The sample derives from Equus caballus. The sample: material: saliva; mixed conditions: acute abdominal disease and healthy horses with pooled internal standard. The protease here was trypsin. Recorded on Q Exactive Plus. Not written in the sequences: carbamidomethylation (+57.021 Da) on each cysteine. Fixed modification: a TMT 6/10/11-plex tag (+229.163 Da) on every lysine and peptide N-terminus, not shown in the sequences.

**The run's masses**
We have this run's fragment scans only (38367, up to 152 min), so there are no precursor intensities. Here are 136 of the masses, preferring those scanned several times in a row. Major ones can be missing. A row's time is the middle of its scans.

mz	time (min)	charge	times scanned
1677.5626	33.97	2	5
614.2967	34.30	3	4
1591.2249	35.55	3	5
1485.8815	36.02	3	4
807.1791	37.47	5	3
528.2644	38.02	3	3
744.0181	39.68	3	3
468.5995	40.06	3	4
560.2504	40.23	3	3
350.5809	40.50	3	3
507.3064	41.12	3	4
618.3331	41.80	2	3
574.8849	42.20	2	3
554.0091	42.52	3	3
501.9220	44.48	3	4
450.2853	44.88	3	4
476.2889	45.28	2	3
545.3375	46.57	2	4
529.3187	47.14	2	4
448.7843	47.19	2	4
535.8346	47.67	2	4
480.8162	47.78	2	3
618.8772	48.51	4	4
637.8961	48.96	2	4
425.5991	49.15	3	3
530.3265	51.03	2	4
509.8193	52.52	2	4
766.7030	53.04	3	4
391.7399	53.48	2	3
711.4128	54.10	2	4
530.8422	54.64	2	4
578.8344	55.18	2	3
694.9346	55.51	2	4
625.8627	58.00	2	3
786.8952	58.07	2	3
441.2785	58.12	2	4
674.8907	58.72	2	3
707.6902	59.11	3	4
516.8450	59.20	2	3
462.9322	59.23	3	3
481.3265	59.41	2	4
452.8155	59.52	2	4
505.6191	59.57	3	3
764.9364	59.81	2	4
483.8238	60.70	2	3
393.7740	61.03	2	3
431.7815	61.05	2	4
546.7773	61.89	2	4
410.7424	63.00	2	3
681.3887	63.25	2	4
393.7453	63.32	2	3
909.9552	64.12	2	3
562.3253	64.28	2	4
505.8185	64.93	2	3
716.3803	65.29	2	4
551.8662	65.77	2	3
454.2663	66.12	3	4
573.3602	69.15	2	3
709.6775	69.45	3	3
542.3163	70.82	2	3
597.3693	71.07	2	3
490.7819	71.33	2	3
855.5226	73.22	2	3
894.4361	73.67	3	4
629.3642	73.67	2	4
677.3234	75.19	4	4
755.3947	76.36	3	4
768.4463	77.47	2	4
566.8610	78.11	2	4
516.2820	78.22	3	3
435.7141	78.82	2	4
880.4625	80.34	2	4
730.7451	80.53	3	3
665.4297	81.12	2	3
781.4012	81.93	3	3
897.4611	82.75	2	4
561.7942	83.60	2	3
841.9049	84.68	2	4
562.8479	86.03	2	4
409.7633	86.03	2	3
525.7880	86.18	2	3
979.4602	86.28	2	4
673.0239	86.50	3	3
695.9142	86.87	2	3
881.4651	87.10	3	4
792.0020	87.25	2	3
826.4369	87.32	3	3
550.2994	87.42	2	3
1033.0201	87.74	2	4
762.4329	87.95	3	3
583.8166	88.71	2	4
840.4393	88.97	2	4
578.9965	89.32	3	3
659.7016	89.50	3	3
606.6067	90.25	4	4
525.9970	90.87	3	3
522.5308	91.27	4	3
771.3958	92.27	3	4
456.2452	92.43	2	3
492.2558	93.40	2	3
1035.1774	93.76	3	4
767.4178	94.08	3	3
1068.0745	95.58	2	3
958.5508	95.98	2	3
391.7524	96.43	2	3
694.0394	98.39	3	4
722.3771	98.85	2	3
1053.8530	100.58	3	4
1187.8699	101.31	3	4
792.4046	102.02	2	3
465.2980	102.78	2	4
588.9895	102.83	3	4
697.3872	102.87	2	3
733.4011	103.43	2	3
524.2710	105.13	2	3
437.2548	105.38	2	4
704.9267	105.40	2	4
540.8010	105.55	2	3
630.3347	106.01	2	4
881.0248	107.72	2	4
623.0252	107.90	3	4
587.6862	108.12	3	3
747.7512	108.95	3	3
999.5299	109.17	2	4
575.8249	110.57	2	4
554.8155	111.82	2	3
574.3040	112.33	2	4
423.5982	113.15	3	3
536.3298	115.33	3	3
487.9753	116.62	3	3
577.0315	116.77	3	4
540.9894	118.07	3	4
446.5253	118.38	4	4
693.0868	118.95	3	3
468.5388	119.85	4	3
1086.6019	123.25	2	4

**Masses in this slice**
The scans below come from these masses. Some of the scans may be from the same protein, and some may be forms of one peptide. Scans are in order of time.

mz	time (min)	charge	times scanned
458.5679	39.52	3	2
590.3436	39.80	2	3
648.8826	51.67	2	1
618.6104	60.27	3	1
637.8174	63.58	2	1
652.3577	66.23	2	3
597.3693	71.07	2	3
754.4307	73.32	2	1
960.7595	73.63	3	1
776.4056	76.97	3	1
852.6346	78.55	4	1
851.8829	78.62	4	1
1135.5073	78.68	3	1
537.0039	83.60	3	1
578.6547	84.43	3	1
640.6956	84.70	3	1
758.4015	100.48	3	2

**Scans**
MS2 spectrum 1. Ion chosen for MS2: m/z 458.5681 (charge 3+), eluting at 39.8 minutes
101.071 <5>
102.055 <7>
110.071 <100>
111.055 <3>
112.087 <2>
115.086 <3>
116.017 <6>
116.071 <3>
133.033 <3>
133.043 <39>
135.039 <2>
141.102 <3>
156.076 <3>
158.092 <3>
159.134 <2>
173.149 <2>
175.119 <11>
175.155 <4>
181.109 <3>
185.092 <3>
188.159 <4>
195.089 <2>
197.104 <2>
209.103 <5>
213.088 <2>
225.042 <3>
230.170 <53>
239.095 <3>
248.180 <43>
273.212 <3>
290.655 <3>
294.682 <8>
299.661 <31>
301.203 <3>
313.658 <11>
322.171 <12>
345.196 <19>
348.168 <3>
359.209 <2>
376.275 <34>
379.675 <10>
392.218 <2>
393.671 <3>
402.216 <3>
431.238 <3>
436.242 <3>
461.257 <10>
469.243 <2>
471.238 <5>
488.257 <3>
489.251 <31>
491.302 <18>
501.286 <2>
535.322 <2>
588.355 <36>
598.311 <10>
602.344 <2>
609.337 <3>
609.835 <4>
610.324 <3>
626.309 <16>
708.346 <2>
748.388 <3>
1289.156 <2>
Match: N[Deamidated]GSHCPDK
Reliability: confident
Protein: Serotransferrin (TF, P27425)
Assignments:
110.071: imm(H)
230.170: cleaved tag
133.043: imm(C(cam))
588.355: y3+
376.275: y1+
489.251: b3+
345.196: b1+
491.302: y2+
626.309: b4+
313.658: b4++
598.311: a4+
461.257: a3+
294.682: y3++
471.238: b3-H2O+
402.216: b2+
185.092: int PD-CO
393.671: b5++
748.388: y4+
213.088: int PD

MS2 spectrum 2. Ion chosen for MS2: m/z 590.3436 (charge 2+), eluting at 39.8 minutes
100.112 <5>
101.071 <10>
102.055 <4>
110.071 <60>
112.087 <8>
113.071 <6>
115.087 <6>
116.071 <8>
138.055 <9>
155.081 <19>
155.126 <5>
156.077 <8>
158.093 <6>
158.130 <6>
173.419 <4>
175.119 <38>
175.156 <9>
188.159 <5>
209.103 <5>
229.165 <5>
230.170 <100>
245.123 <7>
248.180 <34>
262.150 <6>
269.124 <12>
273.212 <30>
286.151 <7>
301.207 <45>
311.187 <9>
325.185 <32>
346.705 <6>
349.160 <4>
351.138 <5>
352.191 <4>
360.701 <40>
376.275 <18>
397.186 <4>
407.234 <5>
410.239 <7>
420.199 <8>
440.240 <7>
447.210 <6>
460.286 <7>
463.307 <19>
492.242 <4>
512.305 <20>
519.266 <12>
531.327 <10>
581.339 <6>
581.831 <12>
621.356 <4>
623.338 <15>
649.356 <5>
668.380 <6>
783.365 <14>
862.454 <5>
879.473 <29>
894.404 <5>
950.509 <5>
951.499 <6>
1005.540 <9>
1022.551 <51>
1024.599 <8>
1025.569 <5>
Match: APNHAVVSR
Reliability: confident
Protein: Serotransferrin (TF, P27425)
Assignments:
230.170: cleaved tag
110.071: imm(H)
301.207: b1+
360.701: b5++
175.119: y1+
325.185: b4++
273.212: a1+
879.473: y8+
512.305: b3+
581.831: precursor-NH3++
519.266: int PNHAV
531.327: y5+
112.087: imm(R-NH3)
420.199: int PNHA
410.239: b6++
440.240: y8++
460.286: y4+
245.123: y2-NH3+
262.150: y2+
158.093: y1-NH3+
668.380: y6+
581.339: precursor-H2O++
649.356: b4+
209.103: int HA
862.454: y8-NH3+
352.191: b5-NH3++
349.160: int PNH

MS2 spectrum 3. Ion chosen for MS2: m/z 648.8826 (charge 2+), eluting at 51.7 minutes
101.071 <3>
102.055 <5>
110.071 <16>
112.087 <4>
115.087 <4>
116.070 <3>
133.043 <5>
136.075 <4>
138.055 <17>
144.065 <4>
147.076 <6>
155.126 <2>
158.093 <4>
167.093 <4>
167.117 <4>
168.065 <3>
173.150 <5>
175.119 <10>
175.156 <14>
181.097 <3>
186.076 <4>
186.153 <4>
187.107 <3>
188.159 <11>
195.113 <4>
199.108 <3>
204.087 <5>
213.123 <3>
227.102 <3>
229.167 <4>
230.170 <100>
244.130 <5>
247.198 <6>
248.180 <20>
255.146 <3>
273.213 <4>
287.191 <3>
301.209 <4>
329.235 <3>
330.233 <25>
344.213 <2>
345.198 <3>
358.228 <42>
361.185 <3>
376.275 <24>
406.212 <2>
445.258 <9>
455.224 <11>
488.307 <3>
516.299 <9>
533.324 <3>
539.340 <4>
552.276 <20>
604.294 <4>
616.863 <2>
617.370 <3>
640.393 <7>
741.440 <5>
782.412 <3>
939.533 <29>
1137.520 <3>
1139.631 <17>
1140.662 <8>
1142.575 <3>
Match: QPTTTYK
Reliability: fairly confident
Protein: Serotransferrin (TF, P27425)
Assignments:
230.170: cleaved tag
358.228: b1+
939.533: y6+
330.233: a1+
376.275: y1+
640.393: y3+
741.440: y4+
539.340: y2+
136.075: imm(Y)
101.071: imm(Q)

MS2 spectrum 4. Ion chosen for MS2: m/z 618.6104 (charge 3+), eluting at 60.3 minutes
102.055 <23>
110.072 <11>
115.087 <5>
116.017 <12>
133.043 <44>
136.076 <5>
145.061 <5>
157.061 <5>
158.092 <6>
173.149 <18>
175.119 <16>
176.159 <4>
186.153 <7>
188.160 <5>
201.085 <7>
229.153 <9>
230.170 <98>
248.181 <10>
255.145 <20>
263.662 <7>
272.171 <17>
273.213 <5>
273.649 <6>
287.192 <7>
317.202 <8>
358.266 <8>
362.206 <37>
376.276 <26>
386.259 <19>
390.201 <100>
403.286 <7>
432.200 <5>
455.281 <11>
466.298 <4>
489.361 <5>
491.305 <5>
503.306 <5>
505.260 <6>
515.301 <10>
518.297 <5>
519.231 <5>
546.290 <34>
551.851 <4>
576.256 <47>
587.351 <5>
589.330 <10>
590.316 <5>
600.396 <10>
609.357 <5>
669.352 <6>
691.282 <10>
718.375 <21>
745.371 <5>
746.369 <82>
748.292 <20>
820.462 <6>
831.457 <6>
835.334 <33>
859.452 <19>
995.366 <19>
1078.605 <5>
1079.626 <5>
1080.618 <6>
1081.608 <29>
Match: GVCAELCSGDGSCPR
Reliability: confident
Protein: WAP domain-containing protein (F6VSH5)
Assignments:
230.170: cleaved tag
746.369: b5+
576.256: y5+
133.043: imm(C(cam))
546.290: b3+
835.334: y8+
102.055: imm(E)
718.375: a5+
255.145: y2-NH3+
859.452: b6+
386.259: b2+
995.366: y9+
272.171: y2+
175.119: y1+
691.282: y6+
358.266: a2+
287.192: b1+
158.092: y1-NH3+
831.457: a6+
518.297: a3+
519.231: y4+
432.200: y3+

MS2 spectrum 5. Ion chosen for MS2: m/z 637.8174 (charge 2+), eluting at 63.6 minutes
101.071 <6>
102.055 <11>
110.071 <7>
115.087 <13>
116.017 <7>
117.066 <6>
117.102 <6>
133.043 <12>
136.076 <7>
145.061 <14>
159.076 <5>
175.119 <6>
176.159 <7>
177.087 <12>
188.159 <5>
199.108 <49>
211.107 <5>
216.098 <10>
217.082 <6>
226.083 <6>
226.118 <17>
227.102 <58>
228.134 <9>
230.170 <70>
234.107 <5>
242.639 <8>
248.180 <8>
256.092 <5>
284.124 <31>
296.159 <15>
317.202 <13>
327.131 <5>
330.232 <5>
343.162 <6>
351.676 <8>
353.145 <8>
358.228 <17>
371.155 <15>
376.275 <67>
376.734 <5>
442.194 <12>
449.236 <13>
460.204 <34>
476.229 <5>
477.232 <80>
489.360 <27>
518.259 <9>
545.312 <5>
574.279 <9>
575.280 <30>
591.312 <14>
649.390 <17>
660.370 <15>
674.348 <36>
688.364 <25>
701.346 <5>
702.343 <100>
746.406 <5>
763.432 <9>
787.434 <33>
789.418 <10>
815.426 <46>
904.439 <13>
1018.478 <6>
Match: SCPQLPEGSA
Reliability: confident
Protein: WAP domain-containing protein (F6VSH5)
Assignments:
702.343: b4+
477.232: b2+
230.170: cleaved tag
815.426: b5+
674.348: a4+
460.204: y5+
787.434: a5+
284.124: int PEG
371.155: int PEGS
449.236: a2+
317.202: b1+
177.087: y2+
133.043: imm(C(cam))
442.194: y5-H2O+
102.055: imm(E)
216.098: y3-H2O+
574.279: b3+
101.071: imm(Q)
701.346: y7+
159.076: y2-H2O+
234.107: y3+

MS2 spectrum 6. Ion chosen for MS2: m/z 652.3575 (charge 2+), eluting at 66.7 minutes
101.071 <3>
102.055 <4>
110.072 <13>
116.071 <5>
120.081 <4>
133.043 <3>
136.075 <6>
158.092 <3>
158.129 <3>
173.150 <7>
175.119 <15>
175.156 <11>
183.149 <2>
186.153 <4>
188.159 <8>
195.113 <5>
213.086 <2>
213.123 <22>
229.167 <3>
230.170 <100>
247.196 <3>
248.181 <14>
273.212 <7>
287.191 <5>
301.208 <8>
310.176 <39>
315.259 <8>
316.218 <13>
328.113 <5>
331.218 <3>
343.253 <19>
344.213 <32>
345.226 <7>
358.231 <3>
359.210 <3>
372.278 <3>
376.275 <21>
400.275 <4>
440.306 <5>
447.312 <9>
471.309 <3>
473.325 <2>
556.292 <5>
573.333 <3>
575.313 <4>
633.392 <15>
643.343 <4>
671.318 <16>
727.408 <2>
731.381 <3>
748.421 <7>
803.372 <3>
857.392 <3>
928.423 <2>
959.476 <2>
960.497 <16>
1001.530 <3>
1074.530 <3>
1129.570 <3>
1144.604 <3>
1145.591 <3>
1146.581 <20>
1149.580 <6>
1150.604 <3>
Match: NPDDWAK
Reliability: fairly confident
Protein: Serotransferrin (TF, P27425)
Assignments:
230.170: cleaved tag
344.213: b1+
376.275: y1+
671.318: b4+
960.497: y6+
633.392: y3+
316.218: a1+
447.312: y2+
748.421: y4+
556.292: b3+
328.113: int PDD
643.343: precursor-H2O++
857.392: b5+

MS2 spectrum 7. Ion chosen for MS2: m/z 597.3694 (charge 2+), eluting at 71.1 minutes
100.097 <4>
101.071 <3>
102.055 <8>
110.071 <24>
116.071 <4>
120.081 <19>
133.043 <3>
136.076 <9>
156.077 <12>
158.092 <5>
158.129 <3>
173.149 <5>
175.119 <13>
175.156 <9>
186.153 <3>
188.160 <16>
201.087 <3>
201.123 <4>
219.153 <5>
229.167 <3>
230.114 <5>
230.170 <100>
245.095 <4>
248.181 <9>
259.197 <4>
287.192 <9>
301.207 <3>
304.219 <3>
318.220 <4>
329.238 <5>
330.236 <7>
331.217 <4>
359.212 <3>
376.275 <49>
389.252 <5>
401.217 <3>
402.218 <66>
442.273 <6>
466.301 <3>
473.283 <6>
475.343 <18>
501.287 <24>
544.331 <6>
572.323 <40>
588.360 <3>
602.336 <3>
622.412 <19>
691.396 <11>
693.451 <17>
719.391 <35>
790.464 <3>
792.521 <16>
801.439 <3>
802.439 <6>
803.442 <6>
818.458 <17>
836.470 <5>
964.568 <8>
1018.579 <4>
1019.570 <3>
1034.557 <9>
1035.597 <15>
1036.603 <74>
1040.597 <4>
Match: GDVAFVK
Reliability: fairly confident
Protein: Serotransferrin (TF, P27425) (or a close relative)
Assignments:
230.170: cleaved tag
402.218: b2+
376.275: y1+
572.323: b4+
719.391: b5+
501.287: b3+
622.412: y3+
120.081: imm(F)
475.343: y2+
818.458: b6+
693.451: y4+
792.521: y5+
691.396: a5+
287.192: b1+
544.331: a4+
259.197: a1+
790.464: a6+
588.360: precursor-H2O++

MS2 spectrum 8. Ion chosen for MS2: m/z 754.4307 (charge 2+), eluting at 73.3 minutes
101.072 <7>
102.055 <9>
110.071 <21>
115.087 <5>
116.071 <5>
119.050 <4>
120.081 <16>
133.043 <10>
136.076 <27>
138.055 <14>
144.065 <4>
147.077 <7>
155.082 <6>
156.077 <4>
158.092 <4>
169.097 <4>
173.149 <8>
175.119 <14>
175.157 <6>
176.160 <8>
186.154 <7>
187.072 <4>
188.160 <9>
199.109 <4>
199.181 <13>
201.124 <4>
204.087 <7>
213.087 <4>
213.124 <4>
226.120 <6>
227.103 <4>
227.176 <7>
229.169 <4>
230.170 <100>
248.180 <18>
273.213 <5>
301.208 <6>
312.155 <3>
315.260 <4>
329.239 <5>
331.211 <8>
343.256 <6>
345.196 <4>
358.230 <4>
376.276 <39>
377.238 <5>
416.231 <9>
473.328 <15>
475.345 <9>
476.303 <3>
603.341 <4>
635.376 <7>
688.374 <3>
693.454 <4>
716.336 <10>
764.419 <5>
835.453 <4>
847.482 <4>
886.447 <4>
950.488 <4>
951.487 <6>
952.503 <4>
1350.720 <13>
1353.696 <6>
Compared with scan 7, the neutral mass is about 314.12 Da heavier. The peaks in common include that scan's y1+, y2+ and y4+. Shifted by that mass: scan 7's b2+ to 716.336 (b6+ here), b4+ to 886.447 (b8+ here).
Match: ADGAGDVAFVK
Reliability: confident
Protein: Serotransferrin (TF, P27425)
Assignments:
230.170: cleaved tag
376.276: y1+
120.081: imm(F)
716.336: b6+
475.345: y2+
416.231: b2+
301.208: b1+
273.213: a1+
693.454: y4+
886.447: b8+

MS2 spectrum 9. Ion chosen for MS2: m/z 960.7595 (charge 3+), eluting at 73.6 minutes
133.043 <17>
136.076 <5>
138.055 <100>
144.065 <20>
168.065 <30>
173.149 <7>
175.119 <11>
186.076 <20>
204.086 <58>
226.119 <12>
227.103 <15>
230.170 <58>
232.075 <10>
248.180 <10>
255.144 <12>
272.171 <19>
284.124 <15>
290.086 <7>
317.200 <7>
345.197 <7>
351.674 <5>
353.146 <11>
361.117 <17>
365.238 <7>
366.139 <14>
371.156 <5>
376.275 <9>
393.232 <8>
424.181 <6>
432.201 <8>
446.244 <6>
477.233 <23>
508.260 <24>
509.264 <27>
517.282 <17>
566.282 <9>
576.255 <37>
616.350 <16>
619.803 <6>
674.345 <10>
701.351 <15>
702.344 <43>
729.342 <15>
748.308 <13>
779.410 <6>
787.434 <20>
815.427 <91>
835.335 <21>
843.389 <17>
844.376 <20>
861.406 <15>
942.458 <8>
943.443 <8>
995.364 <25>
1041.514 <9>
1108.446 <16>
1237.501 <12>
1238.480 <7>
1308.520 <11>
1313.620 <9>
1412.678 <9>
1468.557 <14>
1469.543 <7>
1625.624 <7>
Against scan 4, the neutral mass is about 1026.45 Da heavier. The peaks in common include that scan's y1+, y2+, y3+, y5+, y8+ and y9+. Moved by the same mass: scan 4's b1+ to 1313.620 (b11+ here).
Match: SCPQLPEGSAGVCAELCSGDGSCPR
Reliability: confident
Protein: WAP domain-containing protein (F6VSH5)
Assignments:
815.427: b5+
230.170: cleaved tag
702.344: b4+
576.255: y5+
995.364: y9+
477.233: b2+
835.335: y8+
787.434: a5+
272.171: y2+
133.043: imm(C(cam))
361.117: int CAE
1108.446: y10+
284.124: int PEG
1468.557: y13+
366.139: y7-NH3++
748.308: y7+
1237.501: y11+
255.144: y2-NH3+
175.119: y1+
1308.520: y12+
674.345: a4+
1041.514: b7+
1313.620: b11+
432.201: y3+
317.200: b1+
371.156: int PEGS

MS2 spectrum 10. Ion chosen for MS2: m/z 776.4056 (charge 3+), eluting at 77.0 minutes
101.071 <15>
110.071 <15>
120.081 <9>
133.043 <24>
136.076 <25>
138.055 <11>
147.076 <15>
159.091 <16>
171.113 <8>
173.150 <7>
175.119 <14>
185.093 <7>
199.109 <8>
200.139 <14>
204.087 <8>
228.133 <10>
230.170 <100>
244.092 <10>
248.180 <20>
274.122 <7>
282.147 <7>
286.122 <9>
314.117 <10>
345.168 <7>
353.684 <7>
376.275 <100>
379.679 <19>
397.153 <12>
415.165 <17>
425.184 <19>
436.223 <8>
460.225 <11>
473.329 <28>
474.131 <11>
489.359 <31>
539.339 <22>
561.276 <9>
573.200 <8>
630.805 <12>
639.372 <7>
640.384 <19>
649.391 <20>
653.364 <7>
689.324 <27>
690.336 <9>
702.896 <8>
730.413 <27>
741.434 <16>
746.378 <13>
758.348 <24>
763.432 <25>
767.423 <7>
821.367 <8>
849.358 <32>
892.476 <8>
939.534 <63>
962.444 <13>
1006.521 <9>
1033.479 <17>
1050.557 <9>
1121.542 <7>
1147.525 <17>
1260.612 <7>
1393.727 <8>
Compared with scan 3, the neutral mass is about 1030.44 Da heavier. Recurring here: scan 3's y1+, y2+, y3+, y4+ and y6+.
Match: DDTQCLANLQPTTTYK
Reliability: confident
Protein: Serotransferrin (TF, P27425)
Assignments:
376.275: y1+
230.170: cleaved tag
939.534: y6+
849.358: b5+
689.324: b4+
136.076: imm(Y)
133.043: imm(C(cam))
539.339: y2+
640.384: y3+
1033.479: b7+
1147.525: b8+
741.434: y4+
101.071: imm(Q)
962.444: b6+
460.225: b2+
561.276: b3+
1050.557: y7-NH3+
821.367: a5+
1260.612: b9+

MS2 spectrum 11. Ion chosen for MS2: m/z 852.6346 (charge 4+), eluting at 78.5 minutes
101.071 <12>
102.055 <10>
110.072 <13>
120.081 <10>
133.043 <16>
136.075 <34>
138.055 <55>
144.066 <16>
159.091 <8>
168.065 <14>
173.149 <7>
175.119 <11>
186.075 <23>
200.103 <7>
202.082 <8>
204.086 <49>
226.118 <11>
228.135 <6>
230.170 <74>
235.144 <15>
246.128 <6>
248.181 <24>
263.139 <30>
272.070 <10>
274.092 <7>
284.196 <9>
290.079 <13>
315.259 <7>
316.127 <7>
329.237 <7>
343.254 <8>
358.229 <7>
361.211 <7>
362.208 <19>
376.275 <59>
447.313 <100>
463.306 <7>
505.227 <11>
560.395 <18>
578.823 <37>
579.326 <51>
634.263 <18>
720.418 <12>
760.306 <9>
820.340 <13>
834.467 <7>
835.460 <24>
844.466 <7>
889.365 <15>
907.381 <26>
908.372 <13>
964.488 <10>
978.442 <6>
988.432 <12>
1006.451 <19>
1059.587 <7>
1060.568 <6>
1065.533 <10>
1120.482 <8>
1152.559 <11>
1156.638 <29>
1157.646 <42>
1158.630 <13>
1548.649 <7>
Match: CDEWSVNSGGNIECESAQSTEDCIAK at M+3
Reliability: fairly confident
Protein: Serotransferrin (TF, P27425)
Assignments:
447.313: y2+
230.170: cleaved tag
376.275: y1+
907.381: b5+
835.460: y5+
362.208: a1+
1006.451: b6+
634.263: b3+
560.395: y3+
133.043: imm(C(cam))
889.365: b5-H2O+
820.340: b4+
101.071: imm(Q)
988.432: b6-H2O+
720.418: y4+
505.227: b2+
1152.559: y8+
1065.533: y7+
964.488: y6+
102.055: imm(E)
1120.482: b7+
159.091: imm(W)
202.082: int SGG
978.442: a6+

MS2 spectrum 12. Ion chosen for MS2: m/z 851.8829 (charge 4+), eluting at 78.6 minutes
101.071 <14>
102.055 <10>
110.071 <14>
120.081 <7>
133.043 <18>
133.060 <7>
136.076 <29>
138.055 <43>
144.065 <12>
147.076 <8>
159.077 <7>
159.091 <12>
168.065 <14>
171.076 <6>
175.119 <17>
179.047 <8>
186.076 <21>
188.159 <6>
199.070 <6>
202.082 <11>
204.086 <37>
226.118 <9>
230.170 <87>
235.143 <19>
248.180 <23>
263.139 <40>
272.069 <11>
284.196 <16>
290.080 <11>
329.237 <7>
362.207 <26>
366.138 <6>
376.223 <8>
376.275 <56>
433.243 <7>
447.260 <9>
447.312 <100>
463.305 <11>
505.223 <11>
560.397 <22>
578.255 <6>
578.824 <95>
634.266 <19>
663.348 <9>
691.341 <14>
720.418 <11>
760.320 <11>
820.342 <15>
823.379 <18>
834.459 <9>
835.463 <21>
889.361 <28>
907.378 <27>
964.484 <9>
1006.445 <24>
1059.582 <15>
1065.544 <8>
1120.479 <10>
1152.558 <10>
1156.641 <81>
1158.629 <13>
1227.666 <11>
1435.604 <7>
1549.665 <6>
Match: CDEWSVNSGGNIECESAQSTEDCIAK
Reliability: confident
Protein: Serotransferrin (TF, P27425)
Assignments:
447.312: y2+
230.170: cleaved tag
376.275: y1+
889.361: b5-H2O+
907.378: b5+
362.207: a1+
1006.445: b6+
560.397: y3+
835.463: y5+
634.266: b3+
133.043: imm(C(cam))
820.342: b4+
101.071: imm(Q)
159.091: imm(W)
720.418: y4+
202.082: int SGG
505.223: b2+
1120.479: b7+
102.055: imm(E)
1152.558: y8+
964.484: y6+
1065.544: y7+
1435.604: b11+

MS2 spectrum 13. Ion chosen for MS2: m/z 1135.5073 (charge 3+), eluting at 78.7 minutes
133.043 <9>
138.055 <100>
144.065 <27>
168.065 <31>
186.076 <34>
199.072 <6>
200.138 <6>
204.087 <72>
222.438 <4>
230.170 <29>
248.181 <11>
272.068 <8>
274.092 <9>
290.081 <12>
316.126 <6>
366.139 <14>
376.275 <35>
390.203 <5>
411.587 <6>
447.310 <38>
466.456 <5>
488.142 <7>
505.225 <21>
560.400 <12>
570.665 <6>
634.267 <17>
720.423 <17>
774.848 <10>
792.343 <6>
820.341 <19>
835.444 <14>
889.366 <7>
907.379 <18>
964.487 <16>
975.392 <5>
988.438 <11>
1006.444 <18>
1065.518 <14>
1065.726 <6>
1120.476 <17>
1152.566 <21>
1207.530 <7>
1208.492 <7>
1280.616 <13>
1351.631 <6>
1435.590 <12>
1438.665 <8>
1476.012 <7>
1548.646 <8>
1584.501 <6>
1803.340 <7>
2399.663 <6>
The same neutral mass as scan 12, in a different charge state and at about the same time. Shared peaks include that scan's b11+, y1+, y2+, y3+, y4+, y5+, y6+ and y8+.
Match: CDEWSVNSGGNIECESAQSTEDCIAK
Reliability: confident
Protein: Serotransferrin (TF, P27425)
Assignments:
447.310: y2+
376.275: y1+
230.170: cleaved tag
1152.566: y8+
505.225: b2+
820.341: b4+
1006.444: b6+
907.379: b5+
634.267: b3+
1120.476: b7+
720.423: y4+
964.487: y6+
835.444: y5+
1065.518: y7+
1280.616: y9+
1435.590: b11+
560.400: y3+
988.438: b6-H2O+
133.043: imm(C(cam))
889.366: b5-H2O+
1207.530: b8+
390.203: b1+

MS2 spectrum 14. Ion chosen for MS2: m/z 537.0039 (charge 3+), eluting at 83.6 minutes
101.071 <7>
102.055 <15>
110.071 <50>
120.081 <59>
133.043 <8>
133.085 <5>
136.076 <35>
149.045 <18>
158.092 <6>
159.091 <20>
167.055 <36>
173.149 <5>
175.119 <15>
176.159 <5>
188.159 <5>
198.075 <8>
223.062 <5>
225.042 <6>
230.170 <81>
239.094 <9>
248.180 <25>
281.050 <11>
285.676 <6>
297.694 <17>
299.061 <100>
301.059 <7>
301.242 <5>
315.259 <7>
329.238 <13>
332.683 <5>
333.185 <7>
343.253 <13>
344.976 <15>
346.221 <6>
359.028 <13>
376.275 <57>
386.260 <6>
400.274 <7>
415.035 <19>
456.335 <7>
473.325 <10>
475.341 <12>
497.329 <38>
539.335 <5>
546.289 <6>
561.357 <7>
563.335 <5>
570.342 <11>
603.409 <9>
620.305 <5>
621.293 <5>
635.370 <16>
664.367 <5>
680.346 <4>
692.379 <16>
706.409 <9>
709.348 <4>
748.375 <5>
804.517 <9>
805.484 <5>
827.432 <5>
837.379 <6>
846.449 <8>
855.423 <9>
Match: VPAPPLVACVK
Reliability: confident
Protein: Serotransferrin (TF, P27425)
Assignments:
230.170: cleaved tag
376.275: y1+
497.329: b3+
635.370: y3+
329.238: b1+
475.341: y2+
706.409: y4+
804.517: b6+
133.043: imm(C(cam))
805.484: y5+
301.242: a1+

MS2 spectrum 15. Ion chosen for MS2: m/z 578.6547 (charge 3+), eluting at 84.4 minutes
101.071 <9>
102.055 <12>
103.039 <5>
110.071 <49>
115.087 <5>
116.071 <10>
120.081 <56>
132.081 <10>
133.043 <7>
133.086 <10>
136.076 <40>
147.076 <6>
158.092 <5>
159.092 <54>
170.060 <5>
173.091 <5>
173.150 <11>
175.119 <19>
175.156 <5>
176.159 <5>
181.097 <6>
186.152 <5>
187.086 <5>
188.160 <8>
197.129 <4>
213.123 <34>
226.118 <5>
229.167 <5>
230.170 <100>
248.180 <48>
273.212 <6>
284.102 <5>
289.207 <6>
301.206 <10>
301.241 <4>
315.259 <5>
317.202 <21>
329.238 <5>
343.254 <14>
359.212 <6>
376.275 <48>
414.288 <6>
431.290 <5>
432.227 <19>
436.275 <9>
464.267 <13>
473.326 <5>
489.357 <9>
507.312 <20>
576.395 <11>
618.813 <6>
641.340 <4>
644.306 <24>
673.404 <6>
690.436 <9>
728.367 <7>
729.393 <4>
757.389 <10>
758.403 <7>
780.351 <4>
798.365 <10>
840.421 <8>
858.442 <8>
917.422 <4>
Match: SDPDLTWNSLK
Reliability: confident
Protein: Serotransferrin (TF, P27425)
Assignments:
230.170: cleaved tag
159.092: imm(W)
376.275: y1+
644.306: b4+
317.202: b1+
432.227: b2+
576.395: y3+
757.389: b5+
690.436: y4+
489.357: y2+
840.421: b6-H2O+
858.442: b6+
289.207: a1+
673.404: y4-NH3+
729.393: a5+

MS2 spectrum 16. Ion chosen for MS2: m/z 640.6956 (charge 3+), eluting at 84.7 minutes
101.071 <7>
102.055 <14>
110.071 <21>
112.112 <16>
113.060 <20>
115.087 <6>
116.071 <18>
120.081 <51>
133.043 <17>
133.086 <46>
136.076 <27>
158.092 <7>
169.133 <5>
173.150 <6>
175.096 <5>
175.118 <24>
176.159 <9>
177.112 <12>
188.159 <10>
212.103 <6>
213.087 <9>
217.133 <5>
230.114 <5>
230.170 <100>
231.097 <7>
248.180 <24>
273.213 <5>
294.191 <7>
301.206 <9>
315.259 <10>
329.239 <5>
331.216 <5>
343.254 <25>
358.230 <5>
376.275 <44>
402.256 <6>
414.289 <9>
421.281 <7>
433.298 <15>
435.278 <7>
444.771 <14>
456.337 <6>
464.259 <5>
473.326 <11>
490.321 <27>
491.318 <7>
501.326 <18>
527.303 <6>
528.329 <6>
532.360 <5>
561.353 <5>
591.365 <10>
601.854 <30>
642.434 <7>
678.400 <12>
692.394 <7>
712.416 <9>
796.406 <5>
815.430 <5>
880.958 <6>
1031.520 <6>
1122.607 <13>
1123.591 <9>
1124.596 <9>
Match: TAVPNLCQLCVGK at M+2
Reliability: fairly confident
Protein: Serotransferrin (TF, P27425)
Assignments:
230.170: cleaved tag
376.275: y1+
501.326: b3+
133.043: imm(C(cam))
433.298: y2+
473.326: a3+
712.416: b5+
692.394: y4+
101.071: imm(Q)
402.256: b2+
532.360: y3+
331.216: b1+

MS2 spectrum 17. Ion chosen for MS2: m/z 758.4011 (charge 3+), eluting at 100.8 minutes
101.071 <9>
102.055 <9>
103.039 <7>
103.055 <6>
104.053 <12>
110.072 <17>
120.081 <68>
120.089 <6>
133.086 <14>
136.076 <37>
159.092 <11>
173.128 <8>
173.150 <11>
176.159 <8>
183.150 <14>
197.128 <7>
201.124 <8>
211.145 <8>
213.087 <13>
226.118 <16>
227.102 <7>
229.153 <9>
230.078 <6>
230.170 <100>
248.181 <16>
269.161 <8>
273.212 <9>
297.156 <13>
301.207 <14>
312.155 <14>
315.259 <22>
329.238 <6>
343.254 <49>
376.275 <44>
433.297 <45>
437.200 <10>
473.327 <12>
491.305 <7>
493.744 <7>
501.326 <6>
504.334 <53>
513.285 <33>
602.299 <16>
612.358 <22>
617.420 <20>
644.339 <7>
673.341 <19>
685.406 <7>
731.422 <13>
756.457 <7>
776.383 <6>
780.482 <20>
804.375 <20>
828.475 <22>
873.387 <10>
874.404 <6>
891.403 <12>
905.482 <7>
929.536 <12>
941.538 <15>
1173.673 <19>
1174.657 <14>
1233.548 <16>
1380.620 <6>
Match: GEADAMSLDGGFIYIAGK
Reliability: confident
Protein: Serotransferrin (TF, P27425)
Assignments:
230.170: cleaved tag
120.081: imm(F)
504.334: y3+
433.297: y2+
376.275: y1+
136.076: imm(Y)
804.375: b6+
617.420: y4+
780.482: y5+
673.341: b5+
1233.548: b11+
602.299: b4+
104.053: imm(M)
891.403: b7+
873.387: b7-H2O+
102.055: imm(E)
776.383: a6+
230.078: int DGG
1380.620: b12+

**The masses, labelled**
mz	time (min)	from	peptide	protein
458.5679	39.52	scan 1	N[Deamidated]GSHCPDK	TF
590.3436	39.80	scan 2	APNHAVVSR	TF
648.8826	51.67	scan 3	QPTTTYK	TF
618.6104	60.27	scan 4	GVCAELCSGDGSCPR	WAP domain-containing protein (F6VSH5)
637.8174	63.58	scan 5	SCPQLPEGSA	WAP domain-containing protein (F6VSH5)
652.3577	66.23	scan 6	NPDDWAK	TF
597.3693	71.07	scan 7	GDVAFVK	TF (or a close relative)
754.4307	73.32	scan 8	ADGAGDVAFVK	TF
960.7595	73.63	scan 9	SCPQLPEGSAGVCAELCSGDGSCPR	WAP domain-containing protein (F6VSH5)
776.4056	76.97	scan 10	DDTQCLANLQPTTTYK	TF
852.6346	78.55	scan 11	CDEWSVNSGGNIECESAQSTEDCIAK at M+3	TF
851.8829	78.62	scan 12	CDEWSVNSGGNIECESAQSTEDCIAK	TF
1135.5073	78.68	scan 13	CDEWSVNSGGNIECESAQSTEDCIAK	TF
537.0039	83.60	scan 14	VPAPPLVACVK	TF
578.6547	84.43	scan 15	SDPDLTWNSLK	TF
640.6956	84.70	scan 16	TAVPNLCQLCVGK at M+2	TF
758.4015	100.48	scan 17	GEADAMSLDGGFIYIAGK	TF

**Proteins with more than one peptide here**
- Scans 1, 2, 3, 6, 7, 8, 10, 11, 12, 13, 14, 15, 16 and 17: 12 peptides of Serotransferrin (TF, P27425). These scans cover residues 47-57, 181-193, 217-227, 376-401, 405-422, 459-469, 573-579, 609-617, 638-645 and 660-675 of its 706 residues. 1 of the peptides could also come from a close relative.
- Scans 4, 5 and 9: 3 peptides of WAP domain-containing protein (F6VSH5). These scans cover residues 19-43 of its 60 residues.